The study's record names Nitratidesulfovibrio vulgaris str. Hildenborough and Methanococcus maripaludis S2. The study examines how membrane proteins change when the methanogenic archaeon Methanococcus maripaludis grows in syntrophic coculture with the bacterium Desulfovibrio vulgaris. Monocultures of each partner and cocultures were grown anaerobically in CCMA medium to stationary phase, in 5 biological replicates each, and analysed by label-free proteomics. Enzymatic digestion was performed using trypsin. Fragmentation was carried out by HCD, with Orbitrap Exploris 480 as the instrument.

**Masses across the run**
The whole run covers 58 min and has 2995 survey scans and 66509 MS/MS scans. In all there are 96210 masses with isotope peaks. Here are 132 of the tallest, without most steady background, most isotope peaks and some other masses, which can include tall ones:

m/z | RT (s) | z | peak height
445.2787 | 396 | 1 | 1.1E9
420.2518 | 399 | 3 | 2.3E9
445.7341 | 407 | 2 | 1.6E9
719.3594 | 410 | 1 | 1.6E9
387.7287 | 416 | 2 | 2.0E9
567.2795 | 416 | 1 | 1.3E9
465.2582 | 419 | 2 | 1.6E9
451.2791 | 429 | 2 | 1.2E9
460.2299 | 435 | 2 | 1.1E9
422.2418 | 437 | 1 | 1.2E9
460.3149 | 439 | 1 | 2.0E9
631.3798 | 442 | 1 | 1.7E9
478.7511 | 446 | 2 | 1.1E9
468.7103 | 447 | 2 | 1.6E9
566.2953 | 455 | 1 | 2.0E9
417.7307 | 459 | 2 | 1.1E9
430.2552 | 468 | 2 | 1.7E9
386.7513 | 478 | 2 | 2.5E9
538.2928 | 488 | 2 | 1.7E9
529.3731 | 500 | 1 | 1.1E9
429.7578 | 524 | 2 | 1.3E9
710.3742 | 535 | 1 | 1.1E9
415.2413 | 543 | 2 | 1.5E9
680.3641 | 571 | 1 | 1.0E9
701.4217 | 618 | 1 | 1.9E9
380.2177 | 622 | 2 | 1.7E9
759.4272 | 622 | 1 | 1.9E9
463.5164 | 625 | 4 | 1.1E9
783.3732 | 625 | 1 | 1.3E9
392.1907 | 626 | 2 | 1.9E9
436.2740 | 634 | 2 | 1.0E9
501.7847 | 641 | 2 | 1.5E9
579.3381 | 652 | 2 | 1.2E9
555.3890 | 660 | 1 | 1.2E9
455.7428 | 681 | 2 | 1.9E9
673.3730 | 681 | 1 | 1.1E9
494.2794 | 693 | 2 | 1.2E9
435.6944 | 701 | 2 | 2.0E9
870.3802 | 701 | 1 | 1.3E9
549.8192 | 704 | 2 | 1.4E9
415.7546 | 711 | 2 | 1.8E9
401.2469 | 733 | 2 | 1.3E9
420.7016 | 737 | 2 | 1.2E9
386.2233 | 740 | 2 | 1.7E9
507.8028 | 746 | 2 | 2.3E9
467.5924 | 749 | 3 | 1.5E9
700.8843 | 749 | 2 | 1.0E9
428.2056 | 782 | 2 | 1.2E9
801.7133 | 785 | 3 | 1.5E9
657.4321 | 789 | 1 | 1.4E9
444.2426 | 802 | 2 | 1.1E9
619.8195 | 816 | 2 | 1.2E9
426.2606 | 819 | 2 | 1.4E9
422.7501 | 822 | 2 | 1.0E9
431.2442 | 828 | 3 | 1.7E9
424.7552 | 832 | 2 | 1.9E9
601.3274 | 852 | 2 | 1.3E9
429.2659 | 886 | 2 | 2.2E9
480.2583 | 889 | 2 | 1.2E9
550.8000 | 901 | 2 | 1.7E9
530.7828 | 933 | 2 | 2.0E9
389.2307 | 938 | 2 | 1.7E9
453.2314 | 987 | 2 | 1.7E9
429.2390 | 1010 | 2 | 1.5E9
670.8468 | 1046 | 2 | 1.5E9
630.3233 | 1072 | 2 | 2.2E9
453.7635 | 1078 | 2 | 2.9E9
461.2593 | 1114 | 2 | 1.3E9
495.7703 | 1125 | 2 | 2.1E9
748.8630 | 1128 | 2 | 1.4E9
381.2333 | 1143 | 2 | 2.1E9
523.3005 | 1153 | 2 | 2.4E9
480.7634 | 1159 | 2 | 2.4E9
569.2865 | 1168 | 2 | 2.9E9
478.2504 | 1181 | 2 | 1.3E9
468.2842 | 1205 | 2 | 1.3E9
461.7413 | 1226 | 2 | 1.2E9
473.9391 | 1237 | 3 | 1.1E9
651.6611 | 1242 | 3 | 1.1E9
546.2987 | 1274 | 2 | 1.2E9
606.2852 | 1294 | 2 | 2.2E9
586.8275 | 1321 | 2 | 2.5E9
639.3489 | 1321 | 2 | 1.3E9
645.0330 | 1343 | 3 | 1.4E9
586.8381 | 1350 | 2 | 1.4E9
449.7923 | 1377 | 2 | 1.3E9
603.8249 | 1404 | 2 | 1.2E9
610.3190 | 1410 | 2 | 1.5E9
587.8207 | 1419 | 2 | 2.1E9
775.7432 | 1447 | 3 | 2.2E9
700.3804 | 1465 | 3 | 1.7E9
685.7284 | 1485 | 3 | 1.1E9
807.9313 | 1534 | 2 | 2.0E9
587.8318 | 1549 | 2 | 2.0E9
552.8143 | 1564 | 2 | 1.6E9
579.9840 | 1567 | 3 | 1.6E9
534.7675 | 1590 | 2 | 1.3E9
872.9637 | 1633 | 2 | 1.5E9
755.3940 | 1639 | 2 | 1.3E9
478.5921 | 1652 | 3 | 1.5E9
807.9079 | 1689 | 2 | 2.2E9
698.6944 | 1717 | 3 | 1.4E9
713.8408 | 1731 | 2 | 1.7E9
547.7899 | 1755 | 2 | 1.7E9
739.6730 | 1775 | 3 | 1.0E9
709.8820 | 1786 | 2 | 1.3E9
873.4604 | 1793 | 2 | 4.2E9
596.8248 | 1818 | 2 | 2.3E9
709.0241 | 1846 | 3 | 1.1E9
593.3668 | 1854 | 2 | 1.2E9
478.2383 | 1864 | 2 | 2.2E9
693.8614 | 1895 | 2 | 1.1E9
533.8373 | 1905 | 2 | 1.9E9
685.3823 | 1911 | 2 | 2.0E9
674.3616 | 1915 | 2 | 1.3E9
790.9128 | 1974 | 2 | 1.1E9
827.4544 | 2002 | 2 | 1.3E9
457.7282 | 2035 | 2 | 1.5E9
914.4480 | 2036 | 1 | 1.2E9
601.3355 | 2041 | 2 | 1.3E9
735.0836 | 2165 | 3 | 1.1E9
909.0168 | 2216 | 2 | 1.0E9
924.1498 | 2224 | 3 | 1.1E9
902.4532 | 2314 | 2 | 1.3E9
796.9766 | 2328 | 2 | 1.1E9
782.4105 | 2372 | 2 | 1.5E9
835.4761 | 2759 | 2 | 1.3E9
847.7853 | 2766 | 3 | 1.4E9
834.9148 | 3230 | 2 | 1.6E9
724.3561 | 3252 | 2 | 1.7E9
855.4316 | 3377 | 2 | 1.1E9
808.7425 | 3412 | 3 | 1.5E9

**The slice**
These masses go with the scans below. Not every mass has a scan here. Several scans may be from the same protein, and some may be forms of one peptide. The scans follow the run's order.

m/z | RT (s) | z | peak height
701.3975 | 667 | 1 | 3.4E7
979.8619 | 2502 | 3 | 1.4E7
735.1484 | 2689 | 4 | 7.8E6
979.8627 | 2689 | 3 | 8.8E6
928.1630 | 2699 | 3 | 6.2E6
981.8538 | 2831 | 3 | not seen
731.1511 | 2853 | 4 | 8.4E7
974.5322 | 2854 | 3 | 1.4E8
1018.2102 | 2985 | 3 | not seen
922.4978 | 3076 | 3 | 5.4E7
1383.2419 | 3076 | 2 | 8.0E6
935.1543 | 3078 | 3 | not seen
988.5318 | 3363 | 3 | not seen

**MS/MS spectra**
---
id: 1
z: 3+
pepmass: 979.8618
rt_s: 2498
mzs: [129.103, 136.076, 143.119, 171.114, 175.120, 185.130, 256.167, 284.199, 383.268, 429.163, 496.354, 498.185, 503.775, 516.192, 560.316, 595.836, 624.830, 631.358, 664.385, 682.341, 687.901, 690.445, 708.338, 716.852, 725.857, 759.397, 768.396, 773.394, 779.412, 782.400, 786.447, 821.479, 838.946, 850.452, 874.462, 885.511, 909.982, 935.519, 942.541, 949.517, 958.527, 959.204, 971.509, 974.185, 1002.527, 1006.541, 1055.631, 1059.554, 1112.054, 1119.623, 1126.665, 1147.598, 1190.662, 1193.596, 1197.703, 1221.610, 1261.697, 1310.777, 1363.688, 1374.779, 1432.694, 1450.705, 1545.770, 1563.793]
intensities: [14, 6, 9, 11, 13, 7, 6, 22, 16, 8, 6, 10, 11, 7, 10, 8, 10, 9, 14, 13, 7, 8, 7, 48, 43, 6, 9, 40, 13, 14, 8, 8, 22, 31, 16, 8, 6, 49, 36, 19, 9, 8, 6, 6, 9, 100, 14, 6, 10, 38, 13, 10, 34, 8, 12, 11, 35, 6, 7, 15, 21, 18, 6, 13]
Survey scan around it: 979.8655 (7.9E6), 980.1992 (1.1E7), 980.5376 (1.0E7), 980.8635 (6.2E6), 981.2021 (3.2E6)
Top candidate: AVLVLGHMNPDTDSIIAAIGVADLM[Oxidation]TKR
Match probability: 0.99
Protein: inorganic diphosphatase (ppaC, Q72BJ9, Nitratidesulfovibrio vulgaris)
Ion assignments: 175.120 is y1 +R; 664.385 is y5; 779.412 is y6 +D; 850.452 is y7 +A; 949.517 is y8 +V; 1006.541 is y9 +G; 503.775 is y9++; 1119.623 is y10 +I; 560.316 is y10++; 1190.662 is y11 +A; 595.836 is y11++; 1261.697 is y12 +A; 631.358 is y12++; 1374.779 is y13 +I; 687.901 is y13++; 1221.610 is y23++; 171.114 is b2 +AV; 284.199 is b3 +L; 383.268 is b4 +V; 496.354 is b5 +L; 821.479 is b8 +GHM; 935.519 is b9 +N; 1147.598 is b11 +PD; 624.830 is b12++ +T; 1363.688 is b13 +D; 682.341 is b13++; 1450.705 is b14 +S; 725.857 is b14++; 1563.793 is b15 +I; 782.400 is b15++; 838.946 is b16++ +I; 874.462 is b17++ +A; 909.982 is b18++ +A; 786.447 is y7-CH4SO; 942.541 is y9-CH4SO; 1055.631 is y10-CH4SO; 1126.665 is y11-CH4SO; 1197.703 is y12-CH4SO; 1432.694 is b14-H2O; 716.852 is b14-H2O++; 1545.770 is b15-H2O; 773.394 is b15-H2O++; 143.119 is a2; 958.527 is precursor-CH4SO+++; 974.185 is precursor-NH3+++; 185.130 is internal-IA; 256.167 is internal-IAA; 429.163 is internal-PDTD

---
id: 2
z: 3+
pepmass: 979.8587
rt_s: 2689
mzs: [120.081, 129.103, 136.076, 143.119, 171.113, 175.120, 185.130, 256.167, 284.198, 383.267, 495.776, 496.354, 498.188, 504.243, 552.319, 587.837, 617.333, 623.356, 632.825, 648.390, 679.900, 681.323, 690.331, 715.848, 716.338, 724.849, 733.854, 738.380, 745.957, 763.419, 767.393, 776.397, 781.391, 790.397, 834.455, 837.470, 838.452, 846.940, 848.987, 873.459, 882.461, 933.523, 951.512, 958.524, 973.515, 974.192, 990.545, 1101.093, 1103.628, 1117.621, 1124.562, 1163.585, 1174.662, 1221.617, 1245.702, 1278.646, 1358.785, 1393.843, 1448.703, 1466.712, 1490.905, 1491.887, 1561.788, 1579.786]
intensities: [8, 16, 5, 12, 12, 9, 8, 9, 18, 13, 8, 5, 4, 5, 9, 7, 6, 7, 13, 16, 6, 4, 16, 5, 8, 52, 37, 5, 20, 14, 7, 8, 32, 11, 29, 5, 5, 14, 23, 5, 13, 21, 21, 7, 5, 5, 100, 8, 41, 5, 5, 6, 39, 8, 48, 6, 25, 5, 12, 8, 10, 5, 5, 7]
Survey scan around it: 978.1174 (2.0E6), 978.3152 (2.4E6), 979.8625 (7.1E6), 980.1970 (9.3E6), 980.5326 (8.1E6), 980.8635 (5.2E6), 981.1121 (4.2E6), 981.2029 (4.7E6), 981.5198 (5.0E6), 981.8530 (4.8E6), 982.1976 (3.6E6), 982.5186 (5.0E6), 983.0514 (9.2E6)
The same precursor as scan 1, but 3 min later. A modification may sit on another residue here, which would move the fragments between the two sites. Recurring here: that scan's b2, b3, b4, b5, y1 and y23++.
Top candidate: AVLVLGHM[Oxidation]NPDTDSIIAAIGVADLMTKR
Match probability: 0.99
Protein: inorganic diphosphatase (ppaC, Q72BJ9, Nitratidesulfovibrio vulgaris)
Ion assignments: 175.120 is y1 +R; 648.390 is y5; 763.419 is y6 +D; 834.455 is y7 +A; 933.523 is y8 +V; 990.545 is y9 +G; 495.776 is y9++; 1103.628 is y10 +I; 552.319 is y10++; 1174.662 is y11 +A; 587.837 is y11++; 1245.702 is y12 +A; 623.356 is y12++; 1358.785 is y13 +I; 679.900 is y13++; 1221.617 is y23++; 171.113 is b2 +AV; 284.198 is b3 +L; 383.267 is b4 +V; 496.354 is b5 +L; 837.470 is b8 +GHM[Oxidation]; 951.512 is b9 +N; 1163.585 is b11 +PD; 632.825 is b12++ +T; 1466.712 is b14 +DS; 733.854 is b14++; 1579.786 is b15 +I; 790.397 is b15++; 846.940 is b16++ +I; 882.461 is b17++ +A; 973.515 is y9-NH3; 1448.703 is b14-H2O; 724.849 is b14-H2O++; 1561.788 is b15-H2O; 781.391 is b15-H2O++; 873.459 is b17-H2O++; 143.119 is a2; 958.524 is precursor-CH4SO+++; 974.192 is precursor-NH3+++; 185.130 is internal-IA; 256.167 is internal-IAA

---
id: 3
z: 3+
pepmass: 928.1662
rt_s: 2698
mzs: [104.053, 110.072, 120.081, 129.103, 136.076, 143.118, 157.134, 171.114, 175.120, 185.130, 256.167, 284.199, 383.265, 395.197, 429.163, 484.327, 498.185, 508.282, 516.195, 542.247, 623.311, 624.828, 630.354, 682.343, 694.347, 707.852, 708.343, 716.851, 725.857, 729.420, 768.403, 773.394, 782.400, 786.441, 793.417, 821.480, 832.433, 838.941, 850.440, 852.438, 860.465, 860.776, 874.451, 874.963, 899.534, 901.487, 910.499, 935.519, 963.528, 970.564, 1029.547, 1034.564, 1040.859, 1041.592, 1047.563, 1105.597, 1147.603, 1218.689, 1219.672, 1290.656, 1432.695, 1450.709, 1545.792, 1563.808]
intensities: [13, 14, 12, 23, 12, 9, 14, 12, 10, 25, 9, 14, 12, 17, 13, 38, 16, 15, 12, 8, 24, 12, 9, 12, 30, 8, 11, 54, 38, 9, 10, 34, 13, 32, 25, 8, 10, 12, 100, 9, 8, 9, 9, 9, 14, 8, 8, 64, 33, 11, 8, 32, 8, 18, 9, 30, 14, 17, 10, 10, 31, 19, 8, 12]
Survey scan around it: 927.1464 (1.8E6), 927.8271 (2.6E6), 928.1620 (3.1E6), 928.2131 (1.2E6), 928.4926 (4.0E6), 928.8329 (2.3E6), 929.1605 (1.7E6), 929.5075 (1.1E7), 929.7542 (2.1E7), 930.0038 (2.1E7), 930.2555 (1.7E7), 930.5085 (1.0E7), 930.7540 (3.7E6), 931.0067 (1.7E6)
Top candidate: AVLVLGHMNPDTDSIIAAIGVADLM[Oxidation]TK as its M+1 isotope
Match probability: 0.99
Protein: inorganic diphosphatase (ppaC, Q72BJ9, Nitratidesulfovibrio vulgaris)
Ion assignments: 395.197 is y3 +M[Oxidation]TK; 508.282 is y4 +L; 623.311 is y5 +D; 694.347 is y6 +A; 793.417 is y7 +V; 850.440 is y8 +G; 963.528 is y9 +I; 1034.564 is y10 +A; 1105.597 is y11 +A; 1218.689 is y12 +I; 171.114 is b2 +AV; 284.199 is b3 +L; 383.265 is b4 +V; 821.480 is b8; 935.519 is b9 +N; 1147.603 is b11 +PD; 624.828 is b12++ +T; 682.343 is b13++ +D; 1450.709 is b14 +S; 725.857 is b14++; 1563.808 is b15 +I; 782.400 is b15++; 838.941 is b16++ +I; 129.103 is y1-H2O; 630.354 is y6-CH4SO; 729.420 is y7-CH4SO; 786.441 is y8-CH4SO; 832.433 is y8-H2O; 970.564 is y10-CH4SO; 1432.695 is b14-H2O; 716.851 is b14-H2O++; 1545.792 is b15-H2O; 773.394 is b15-H2O++; 143.118 is a2; 157.134 is internal-IA-CO; 185.130 is internal-IA; 256.167 is internal-IAA; 429.163 is internal-PDTD; 516.195 is internal-PDTDS; 104.053 is imm. M; 110.072 is imm. H

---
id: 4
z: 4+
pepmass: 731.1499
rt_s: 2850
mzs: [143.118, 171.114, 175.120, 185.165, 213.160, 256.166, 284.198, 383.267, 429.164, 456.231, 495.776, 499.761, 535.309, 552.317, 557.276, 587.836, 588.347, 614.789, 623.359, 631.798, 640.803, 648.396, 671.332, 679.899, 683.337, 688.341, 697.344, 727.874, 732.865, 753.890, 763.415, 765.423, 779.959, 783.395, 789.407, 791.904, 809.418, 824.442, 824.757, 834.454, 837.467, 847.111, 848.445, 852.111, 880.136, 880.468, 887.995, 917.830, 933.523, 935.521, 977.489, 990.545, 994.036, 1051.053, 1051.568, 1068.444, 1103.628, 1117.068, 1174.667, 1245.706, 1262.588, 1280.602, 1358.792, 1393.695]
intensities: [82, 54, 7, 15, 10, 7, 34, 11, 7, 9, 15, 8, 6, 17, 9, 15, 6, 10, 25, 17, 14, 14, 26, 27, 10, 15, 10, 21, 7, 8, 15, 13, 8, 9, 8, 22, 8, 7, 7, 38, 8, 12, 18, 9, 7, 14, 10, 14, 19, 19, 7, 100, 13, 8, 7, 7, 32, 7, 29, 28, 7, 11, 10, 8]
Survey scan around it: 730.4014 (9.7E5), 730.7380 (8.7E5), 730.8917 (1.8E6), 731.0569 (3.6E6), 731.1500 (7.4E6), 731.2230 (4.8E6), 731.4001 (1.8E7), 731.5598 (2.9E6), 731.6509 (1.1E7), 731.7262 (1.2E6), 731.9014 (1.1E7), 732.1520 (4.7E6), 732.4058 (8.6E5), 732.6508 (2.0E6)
Relative to scan 2, the neutral mass is about 15.98 Da lighter. The peaks in common include that scan's y10, y10++, y11, y11++, y12, y12++, y13 and y13++. Moved by the same mass: that scan's b9 to 935.521.
Top candidate: AVLVLGHMNPDTDSIIAAIGVADLMTKR
Match probability: 0.99
Protein: inorganic diphosphatase (ppaC, Q72BJ9, Nitratidesulfovibrio vulgaris)
Ion assignments: 175.120 is y1 +R; 535.309 is y4 +MTK; 648.396 is y5 +L; 763.415 is y6 +D; 834.454 is y7 +A; 933.523 is y8 +V; 990.545 is y9 +G; 495.776 is y9++; 1103.628 is y10 +I; 552.317 is y10++; 1174.667 is y11 +A; 587.836 is y11++; 1245.706 is y12 +A; 623.359 is y12++; 1358.792 is y13 +I; 679.899 is y13++; 779.959 is y15++ +SI; 837.467 is y16++ +D; 887.995 is y17++ +T; 994.036 is y19++ +PD; 1051.053 is y20++ +N; 809.418 is y23+++ +GHM; 847.111 is y24+++ +L; 880.136 is y25+++ +V; 917.830 is y26+++ +L; 171.114 is b2 +AV; 284.198 is b3 +L; 383.267 is b4 +V; 935.521 is b9; 143.118 is a2; 185.165 is internal-VL-CO; 213.160 is internal-VL; 256.166 is internal-IAA; 429.164 is internal-PDTD; 880.468 is y25+++ 13C

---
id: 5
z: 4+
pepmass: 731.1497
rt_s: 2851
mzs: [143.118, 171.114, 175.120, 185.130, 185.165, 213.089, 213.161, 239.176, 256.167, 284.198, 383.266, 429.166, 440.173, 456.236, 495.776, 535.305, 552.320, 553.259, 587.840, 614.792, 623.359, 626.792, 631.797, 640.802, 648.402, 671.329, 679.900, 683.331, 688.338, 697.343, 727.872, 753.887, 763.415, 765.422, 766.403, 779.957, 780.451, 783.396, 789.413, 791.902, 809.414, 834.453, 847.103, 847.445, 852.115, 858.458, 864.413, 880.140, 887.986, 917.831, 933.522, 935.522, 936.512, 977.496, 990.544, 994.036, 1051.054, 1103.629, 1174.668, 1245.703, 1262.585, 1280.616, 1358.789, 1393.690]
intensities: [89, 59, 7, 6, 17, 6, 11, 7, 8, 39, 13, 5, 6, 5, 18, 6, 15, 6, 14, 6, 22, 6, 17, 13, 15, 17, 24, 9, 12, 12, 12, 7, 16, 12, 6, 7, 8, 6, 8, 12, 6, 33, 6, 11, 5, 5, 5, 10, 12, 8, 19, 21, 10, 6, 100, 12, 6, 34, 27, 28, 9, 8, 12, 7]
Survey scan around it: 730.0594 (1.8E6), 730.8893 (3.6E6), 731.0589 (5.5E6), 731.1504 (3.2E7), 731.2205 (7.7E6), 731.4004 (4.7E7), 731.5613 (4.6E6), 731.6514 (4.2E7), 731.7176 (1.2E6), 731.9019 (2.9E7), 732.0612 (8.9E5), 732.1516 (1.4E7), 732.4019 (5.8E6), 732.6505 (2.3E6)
Same precursor as scan 4 and at about the same time. Shared peaks include that scan's y15++, y17++, y19++, y20++, y23+++, y24+++, y25+++ and y26+++.
Top candidate: AVLVLGHMNPDTDSIIAAIGVADLMTKR
Match probability: 0.99
Protein: inorganic diphosphatase (ppaC, Q72BJ9, Nitratidesulfovibrio vulgaris)
Ion assignments: 175.120 is y1 +R; 535.305 is y4 +MTK; 763.415 is y6 +DL; 834.453 is y7 +A; 933.522 is y8 +V; 990.544 is y9 +G; 495.776 is y9++; 1103.629 is y10 +I; 552.320 is y10++; 1174.668 is y11 +A; 587.840 is y11++; 1245.703 is y12 +A; 623.359 is y12++; 1358.789 is y13 +I; 679.900 is y13++; 779.957 is y15++ +SI; 887.986 is y17++ +TD; 994.036 is y19++ +PD; 1051.054 is y20++ +N; 809.414 is y23+++ +GHM; 847.103 is y24+++ +L; 880.140 is y25+++ +V; 917.831 is y26+++ +L; 171.114 is b2 +AV; 284.198 is b3 +L; 383.266 is b4 +V; 935.522 is b9; 936.512 is y18-H2O++; 143.118 is a2; 185.130 is internal-IA; 185.165 is internal-VL-CO; 213.089 is internal-PD; 213.161 is internal-VL; 256.167 is internal-IAA; 429.166 is internal-PDTD; 440.173 is internal-GHMN; 847.445 is y24+++ 13C

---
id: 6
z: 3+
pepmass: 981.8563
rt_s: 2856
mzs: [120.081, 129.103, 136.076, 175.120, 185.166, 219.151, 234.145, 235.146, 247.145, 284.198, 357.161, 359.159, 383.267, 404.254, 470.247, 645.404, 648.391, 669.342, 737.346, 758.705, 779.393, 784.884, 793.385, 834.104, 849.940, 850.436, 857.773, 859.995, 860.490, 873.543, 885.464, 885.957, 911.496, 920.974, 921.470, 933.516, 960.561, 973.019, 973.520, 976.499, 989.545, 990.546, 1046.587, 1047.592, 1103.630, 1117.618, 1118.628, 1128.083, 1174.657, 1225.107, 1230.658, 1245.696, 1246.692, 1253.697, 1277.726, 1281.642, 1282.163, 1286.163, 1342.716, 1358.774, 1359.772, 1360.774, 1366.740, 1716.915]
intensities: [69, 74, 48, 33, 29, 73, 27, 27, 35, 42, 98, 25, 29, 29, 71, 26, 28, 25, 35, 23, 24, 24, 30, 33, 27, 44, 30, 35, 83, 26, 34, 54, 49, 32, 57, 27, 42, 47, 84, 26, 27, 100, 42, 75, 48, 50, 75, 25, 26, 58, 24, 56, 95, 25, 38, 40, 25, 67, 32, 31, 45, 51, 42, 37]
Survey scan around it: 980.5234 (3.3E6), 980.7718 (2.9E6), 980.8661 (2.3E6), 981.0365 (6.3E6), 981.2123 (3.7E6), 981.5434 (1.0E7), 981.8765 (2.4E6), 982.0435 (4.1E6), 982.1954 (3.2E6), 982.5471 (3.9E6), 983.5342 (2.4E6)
Top candidate: AVLVLGHMNPDTDSIIAAIGVADLMTKR with a sodium ion in place of a proton (+21.982 Da); the site is not settled
Match probability: 0.40
Alternatives: another sequence or form 0.60
Protein: inorganic diphosphatase (ppaC, Q72BJ9, Nitratidesulfovibrio vulgaris), if the peptide is right
Ion assignments: 175.120 is y1 +R; 404.254 is y3 +TK; 648.391 is y5 +LM; 933.516 is y8 +VAD; 990.546 is y9 +G; 1103.630 is y10 +I; 1174.657 is y11 +A; 1245.696 is y12 +A; 1358.774 is y13 +I; 284.198 is b3 +AVL; 383.267 is b4 +V; 793.385 is b15++; 849.940 is b16++ +I; 885.464 is b17++ +A; 920.974 is b18++ +A; 973.520 is y9-NH3; 784.884 is b15-NH3++; 850.436 is b16++ 13C; 921.470 is b18++ 13C; 1359.772 is y13 13C; 1360.774 is y13 13C2

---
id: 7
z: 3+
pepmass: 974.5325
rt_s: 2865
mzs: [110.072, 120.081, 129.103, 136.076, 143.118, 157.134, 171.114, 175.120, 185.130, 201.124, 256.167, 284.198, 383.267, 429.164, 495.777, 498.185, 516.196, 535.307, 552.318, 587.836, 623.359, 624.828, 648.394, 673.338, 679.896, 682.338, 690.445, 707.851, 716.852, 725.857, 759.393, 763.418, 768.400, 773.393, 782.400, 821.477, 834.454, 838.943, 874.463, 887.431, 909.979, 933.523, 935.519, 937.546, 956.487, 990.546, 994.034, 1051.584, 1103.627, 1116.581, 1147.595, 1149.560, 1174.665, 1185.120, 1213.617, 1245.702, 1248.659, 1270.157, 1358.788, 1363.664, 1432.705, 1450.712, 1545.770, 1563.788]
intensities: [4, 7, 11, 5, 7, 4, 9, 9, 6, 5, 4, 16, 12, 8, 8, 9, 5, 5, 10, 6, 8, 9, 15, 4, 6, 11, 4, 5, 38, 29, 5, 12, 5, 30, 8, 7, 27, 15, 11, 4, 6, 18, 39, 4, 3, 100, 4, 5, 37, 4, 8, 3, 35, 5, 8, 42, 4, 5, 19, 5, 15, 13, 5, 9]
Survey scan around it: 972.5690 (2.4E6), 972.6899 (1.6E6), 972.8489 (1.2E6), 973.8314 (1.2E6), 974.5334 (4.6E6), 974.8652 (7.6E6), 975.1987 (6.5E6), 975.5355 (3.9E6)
Same neutral mass as scan 4, at another charge and at about the same time. Recurring here: scan 4's y10++, y11, y11++, y12, y12++, y13, y13++ and y19++.
Top candidate: AVLVLGHMNPDTDSIIAAIGVADLMTKR
Match probability: 0.99
Protein: inorganic diphosphatase (ppaC, Q72BJ9, Nitratidesulfovibrio vulgaris)
Ion assignments: 175.120 is y1 +R; 535.307 is y4 +MTK; 648.394 is y5 +L; 763.418 is y6 +D; 834.454 is y7 +A; 933.523 is y8 +V; 990.546 is y9 +G; 495.777 is y9++; 1103.627 is y10 +I; 552.318 is y10++; 1174.665 is y11 +A; 587.836 is y11++; 1245.702 is y12 +A; 623.359 is y12++; 1358.788 is y13 +I; 679.896 is y13++; 994.034 is y19++; 1116.581 is y21++ +MN; 1185.120 is y22++ +H; 1213.617 is y23++ +G; 1270.157 is y24++ +L; 171.114 is b2 +AV; 284.198 is b3 +L; 383.267 is b4 +V; 821.477 is b8; 935.519 is b9 +N; 1147.595 is b11 +PD; 1248.659 is b12 +T; 624.828 is b12++; 1363.664 is b13 +D; 682.338 is b13++; 1450.712 is b14 +S; 725.857 is b14++; 1563.788 is b15 +I; 782.400 is b15++; 838.943 is b16++ +I; 874.463 is b17++ +A; 909.979 is b18++ +A; 673.338 is b13-H2O++; 1432.705 is b14-H2O; 716.852 is b14-H2O++; 1545.770 is b15-H2O; 773.393 is b15-H2O++; 143.118 is a2; 157.134 is internal-IA-CO; 185.130 is internal-IA; 201.124 is internal-SI; 256.167 is internal-IAA; 429.164 is internal-PDTD; 516.196 is internal-PDTDS; 110.072 is imm. H

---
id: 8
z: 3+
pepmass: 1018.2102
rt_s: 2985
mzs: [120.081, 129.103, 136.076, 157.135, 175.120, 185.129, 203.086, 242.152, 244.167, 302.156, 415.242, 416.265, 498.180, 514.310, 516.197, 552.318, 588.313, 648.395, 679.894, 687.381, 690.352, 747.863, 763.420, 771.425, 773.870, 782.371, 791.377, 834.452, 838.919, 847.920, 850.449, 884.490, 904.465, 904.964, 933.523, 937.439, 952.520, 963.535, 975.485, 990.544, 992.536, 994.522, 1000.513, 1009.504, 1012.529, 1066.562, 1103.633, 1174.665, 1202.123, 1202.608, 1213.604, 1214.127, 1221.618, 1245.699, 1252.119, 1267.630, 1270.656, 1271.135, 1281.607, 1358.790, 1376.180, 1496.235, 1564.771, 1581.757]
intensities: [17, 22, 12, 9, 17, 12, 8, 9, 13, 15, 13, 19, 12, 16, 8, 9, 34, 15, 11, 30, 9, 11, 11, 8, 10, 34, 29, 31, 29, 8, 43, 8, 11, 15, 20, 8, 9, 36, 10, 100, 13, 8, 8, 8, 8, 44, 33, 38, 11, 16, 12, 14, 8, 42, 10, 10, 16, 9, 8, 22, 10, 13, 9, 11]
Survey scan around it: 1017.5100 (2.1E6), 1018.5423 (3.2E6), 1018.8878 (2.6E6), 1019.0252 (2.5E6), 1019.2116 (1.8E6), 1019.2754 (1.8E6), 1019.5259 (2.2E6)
Against scan 7, the neutral mass is about 131.03 Da heavier. The peaks in common include that scan's y9, y10, y10++, y11, y12, y13, y13++ and y23++. Moved by the same mass: scan 7's b2 to 302.156 (b3 here), b3 to 415.242 (b4 here), b4 to 514.310 (b5 here), b8 to 952.520 (b9 here), b9 to 1066.562 (b10 here).
Top candidate: MAVLVLGHMNPDTDSIIAAIGVADLMTKR
Match probability: 0.99
Protein: inorganic diphosphatase (ppaC, Q72BJ9, Nitratidesulfovibrio vulgaris)
Ion assignments: 175.120 is y1 +R; 648.395 is y5; 763.420 is y6 +D; 834.452 is y7 +A; 933.523 is y8 +V; 990.544 is y9 +G; 1103.633 is y10 +I; 552.318 is y10++; 1174.665 is y11 +A; 1245.699 is y12 +A; 1358.790 is y13 +I; 679.894 is y13++; 1213.604 is y23++; 203.086 is b2 +MA; 302.156 is b3 +V; 415.242 is b4 +L; 514.310 is b5 +V; 952.520 is b9; 1066.562 is b10 +N; 690.352 is b13++ +PDT; 747.863 is b14++ +D; 1581.757 is b15 +S; 791.377 is b15++; 847.920 is b16++ +I; 904.465 is b17++ +I; 975.485 is b19++ +AA; 782.371 is b15-H2O++; 838.919 is b16-H2O++; 1012.529 is precursor-NH3+++; 157.135 is internal-IA-CO; 185.129 is internal-IA; 242.152 is internal-AIG; 516.197 is internal-PDTDS; 904.964 is b17++ 13C
Probably mixed in: AEEISKIIEEQIQSYEQRVEMSETGTVLYVGDGIAR (4+, m/z 1018.52): 416.265 is y4; 588.313 is y6; 687.381 is y7; 771.425 is b7; 850.449 is y8; 963.535 is y9; 1270.656 is b11

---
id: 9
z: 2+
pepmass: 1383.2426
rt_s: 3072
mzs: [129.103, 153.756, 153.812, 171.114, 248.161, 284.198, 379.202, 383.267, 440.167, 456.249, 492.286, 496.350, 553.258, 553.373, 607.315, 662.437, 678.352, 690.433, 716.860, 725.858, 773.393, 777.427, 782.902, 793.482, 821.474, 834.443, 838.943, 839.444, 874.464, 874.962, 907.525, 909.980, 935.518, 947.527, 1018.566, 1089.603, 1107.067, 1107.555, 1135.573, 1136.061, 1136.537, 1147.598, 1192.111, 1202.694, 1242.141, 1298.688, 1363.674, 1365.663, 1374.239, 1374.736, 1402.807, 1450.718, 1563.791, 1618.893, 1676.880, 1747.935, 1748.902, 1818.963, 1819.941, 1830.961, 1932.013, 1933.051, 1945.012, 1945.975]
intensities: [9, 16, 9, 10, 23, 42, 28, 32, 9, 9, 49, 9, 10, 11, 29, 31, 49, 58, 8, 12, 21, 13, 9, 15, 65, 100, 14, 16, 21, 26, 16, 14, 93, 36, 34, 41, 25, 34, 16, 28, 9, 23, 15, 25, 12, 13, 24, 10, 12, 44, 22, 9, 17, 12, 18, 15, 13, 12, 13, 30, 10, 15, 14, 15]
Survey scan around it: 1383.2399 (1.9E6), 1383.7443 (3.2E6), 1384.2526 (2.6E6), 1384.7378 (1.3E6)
Relative to scan 5, the neutral mass is about 156.10 Da lighter. Recurring here: that scan's b2, b3, b4 and b9. Moved by the same mass: that scan's y4 to 379.202 (y3 here), y6 to 607.315 (y5 here), y7 to 678.352 (y6 here), y8 to 777.427 (y7 here), y9 to 834.443 (y8 here).
Top candidate: AVLVLGHMNPDTDSIIAAIGVADLMTK
Match probability: 0.99
Protein: inorganic diphosphatase (ppaC, Q72BJ9, Nitratidesulfovibrio vulgaris)
Ion assignments: 248.161 is y2 +TK; 379.202 is y3 +M; 492.286 is y4 +L; 607.315 is y5 +D; 678.352 is y6 +A; 777.427 is y7 +V; 834.443 is y8 +G; 947.527 is y9 +I; 1018.566 is y10 +A; 1089.603 is y11 +A; 1202.694 is y12 +I; 1402.807 is y14 +SI; 1618.893 is y16 +TD; 1830.961 is y18 +PD; 1945.012 is y19 +N; 1107.067 is y21++ +HM; 1135.573 is y22++ +G; 1192.111 is y23++ +L; 171.114 is b2 +AV; 284.198 is b3 +L; 383.267 is b4 +V; 496.350 is b5 +L; 553.373 is b6 +G; 690.433 is b7 +H; 821.474 is b8 +M; 935.518 is b9 +N; 1147.598 is b11 +PD; 1363.674 is b13 +TD; 1450.718 is b14 +S; 725.858 is b14++; 1563.791 is b15 +I; 1676.880 is b16 +I; 838.943 is b16++; 874.464 is b17++ +A; 1818.963 is b18 +A; 909.980 is b18++; 129.103 is y1-H2O; 716.860 is b14-H2O++; 773.393 is b15-H2O++; 662.437 is a7; 793.482 is a8; 907.525 is a9; 1374.239 is precursor-H2O++; 1374.736 is precursor-NH3++; 839.444 is b16++ 13C; 874.962 is b17++ 13C

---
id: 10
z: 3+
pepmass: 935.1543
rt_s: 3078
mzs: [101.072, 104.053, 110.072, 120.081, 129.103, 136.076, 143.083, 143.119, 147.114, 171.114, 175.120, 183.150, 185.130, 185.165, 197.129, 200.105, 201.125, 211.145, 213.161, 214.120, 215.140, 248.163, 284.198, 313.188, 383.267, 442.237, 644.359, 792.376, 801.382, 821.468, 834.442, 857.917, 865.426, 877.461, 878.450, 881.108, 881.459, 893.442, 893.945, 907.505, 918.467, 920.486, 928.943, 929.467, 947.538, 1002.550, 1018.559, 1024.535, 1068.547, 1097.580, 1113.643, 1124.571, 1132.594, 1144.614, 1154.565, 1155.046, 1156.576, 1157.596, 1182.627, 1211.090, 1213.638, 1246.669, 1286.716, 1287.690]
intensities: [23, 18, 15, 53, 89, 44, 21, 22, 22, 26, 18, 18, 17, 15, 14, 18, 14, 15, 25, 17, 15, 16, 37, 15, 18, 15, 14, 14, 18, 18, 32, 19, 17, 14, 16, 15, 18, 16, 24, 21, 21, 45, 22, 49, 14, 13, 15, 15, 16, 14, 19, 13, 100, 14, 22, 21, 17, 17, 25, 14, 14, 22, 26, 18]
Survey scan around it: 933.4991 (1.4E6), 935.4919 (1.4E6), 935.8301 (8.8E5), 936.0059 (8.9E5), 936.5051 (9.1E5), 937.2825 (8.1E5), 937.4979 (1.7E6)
Top candidate: AVLVLGHM[Oxidation]NPDTDSIIAAIGVADLMTK with a sodium ion in place of a proton (+21.982 Da) (unlocalised)
Match probability: 0.45
Alternatives: AVLVLGHMNP[Oxidation]DTDSIIAAIGVADLMTK and a sodium ion in place of a proton (+21.982 Da), position not fixed by the fragments 0.30; AVLVLGH[Oxidation]MNPDTDSIIAAIGVADLMTK with a sodium ion in place of a proton (+21.982 Da); the site is not settled 0.15
Protein: inorganic diphosphatase (ppaC, Q72BJ9, Nitratidesulfovibrio vulgaris)
Ion assignments (best match): 147.114 is y1 +K; 248.163 is y2 +T; 834.442 is y8; 947.538 is y9 +I; 1018.559 is y10 +A; 878.450 is y17++; 1154.565 is y22++; 1211.090 is y23++ +L; 171.114 is b2 +AV; 284.198 is b3 +L; 383.267 is b4 +V; 801.382 is b15++; 857.917 is b16++ +I; 893.442 is b17++ +A; 1156.576 is b23++; 129.103 is y1-H2O; 918.467 is y18-NH3++; 792.376 is b15-H2O++; 143.119 is a2; 929.467 is precursor-NH3+++; 313.188 is internal-AAIG; 104.053 is imm. M; 110.072 is imm. H; 893.945 is b17++ 13C

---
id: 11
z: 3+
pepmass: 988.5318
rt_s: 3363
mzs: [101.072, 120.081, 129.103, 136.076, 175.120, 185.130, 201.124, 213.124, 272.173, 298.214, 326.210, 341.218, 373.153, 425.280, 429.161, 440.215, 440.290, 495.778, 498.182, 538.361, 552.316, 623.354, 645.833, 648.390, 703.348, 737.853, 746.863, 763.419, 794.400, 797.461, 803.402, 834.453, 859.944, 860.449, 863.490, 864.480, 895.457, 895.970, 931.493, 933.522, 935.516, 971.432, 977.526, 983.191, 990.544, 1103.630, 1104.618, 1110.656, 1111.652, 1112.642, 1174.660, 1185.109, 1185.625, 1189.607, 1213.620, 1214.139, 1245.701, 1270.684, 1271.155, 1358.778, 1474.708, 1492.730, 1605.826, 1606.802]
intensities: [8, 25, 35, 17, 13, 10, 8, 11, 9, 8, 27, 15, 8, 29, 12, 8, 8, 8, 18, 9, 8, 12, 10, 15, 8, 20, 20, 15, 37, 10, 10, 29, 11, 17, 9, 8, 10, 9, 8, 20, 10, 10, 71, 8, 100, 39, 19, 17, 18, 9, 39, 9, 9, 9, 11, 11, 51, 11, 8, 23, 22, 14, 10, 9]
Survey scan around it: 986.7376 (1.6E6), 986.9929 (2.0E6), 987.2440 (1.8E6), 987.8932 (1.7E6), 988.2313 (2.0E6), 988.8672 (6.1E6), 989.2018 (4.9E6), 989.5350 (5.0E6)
Relative to scan 7, the neutral mass is about 42.00 Da heavier. Shared peaks include that scan's y10, y10++, y11, y12, y12++, y13, y22++ and y23++. Moved by the same mass, divided by the ion's charge: that scan's b8 to 863.490, b9 to 977.526, b11 to 1189.607, b12++ to 645.833, b13++ to 703.348.
Top candidate: [Acetyl]-AVLVLGHMNPDTDSIIAAIGVADLMTKR
Match probability: 0.99
Protein: inorganic diphosphatase (ppaC, Q72BJ9, Nitratidesulfovibrio vulgaris)
Ion assignments: 175.120 is y1 +R; 648.390 is y5; 763.419 is y6 +D; 834.453 is y7 +A; 933.522 is y8 +V; 990.544 is y9 +G; 495.778 is y9++; 1103.630 is y10 +I; 552.316 is y10++; 1174.660 is y11 +A; 1245.701 is y12 +A; 623.354 is y12++; 1358.778 is y13 +I; 1185.109 is y22++; 1213.620 is y23++ +G; 213.124 is b2 +[Acetyl]-AV; 326.210 is b3 +L; 425.280 is b4 +V; 538.361 is b5 +L; 863.490 is b8 +GHM; 977.526 is b9 +N; 1189.607 is b11 +PD; 645.833 is b12++ +T; 703.348 is b13++ +D; 1492.730 is b14 +S; 746.863 is b14++; 803.402 is b15++ +I; 859.944 is b16++ +I; 895.457 is b17++ +A; 1474.708 is b14-H2O; 737.853 is b14-H2O++; 794.400 is b15-H2O++; 185.130 is a2; 298.214 is a3; 201.124 is internal-SI; 341.218 is internal-AIGV; 429.161 is internal-PDTD; 860.449 is b16++ 13C

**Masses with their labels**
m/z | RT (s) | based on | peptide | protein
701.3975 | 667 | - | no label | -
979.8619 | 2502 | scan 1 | AVLVLGHMNPDTDSIIAAIGVADLM[Oxidation]TKR | ppaC
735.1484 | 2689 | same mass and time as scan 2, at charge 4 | AVLVLGHM[Oxidation]NPDTDSIIAAIGVADLMTKR | ppaC
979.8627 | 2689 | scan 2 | AVLVLGHM[Oxidation]NPDTDSIIAAIGVADLMTKR | ppaC
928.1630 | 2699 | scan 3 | AVLVLGHMNPDTDSIIAAIGVADLM[Oxidation]TK as its M+1 isotope | ppaC
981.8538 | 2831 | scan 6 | AVLVLGHMNPDTDSIIAAIGVADLMTKR with a sodium ion in place of a proton (+21.982 Da) (unlocalised) (only a guess) | ppaC, if the peptide is right
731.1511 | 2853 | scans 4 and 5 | AVLVLGHMNPDTDSIIAAIGVADLMTKR | ppaC
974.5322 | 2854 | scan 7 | AVLVLGHMNPDTDSIIAAIGVADLMTKR | ppaC
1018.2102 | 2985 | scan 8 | MAVLVLGHMNPDTDSIIAAIGVADLMTKR | ppaC
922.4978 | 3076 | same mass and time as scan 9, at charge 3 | AVLVLGHMNPDTDSIIAAIGVADLMTK | ppaC
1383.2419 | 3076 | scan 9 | AVLVLGHMNPDTDSIIAAIGVADLMTK | ppaC
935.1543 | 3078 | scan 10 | AVLVLGHM[Oxidation]NPDTDSIIAAIGVADLMTK with a sodium ion in place of a proton (+21.982 Da); the site is not settled (site uncertain) | ppaC
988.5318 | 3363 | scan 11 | [Acetyl]-AVLVLGHMNPDTDSIIAAIGVADLMTKR | ppaC

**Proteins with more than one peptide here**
- Scans 1, 2, 3, 4, 5, 7, 8, 9, 10 and 11: 3 peptides of inorganic diphosphatase (ppaC, Q72BJ9, Nitratidesulfovibrio vulgaris). These scans cover residues 1-29 of its 306 residues. Scan 6 may belong here too.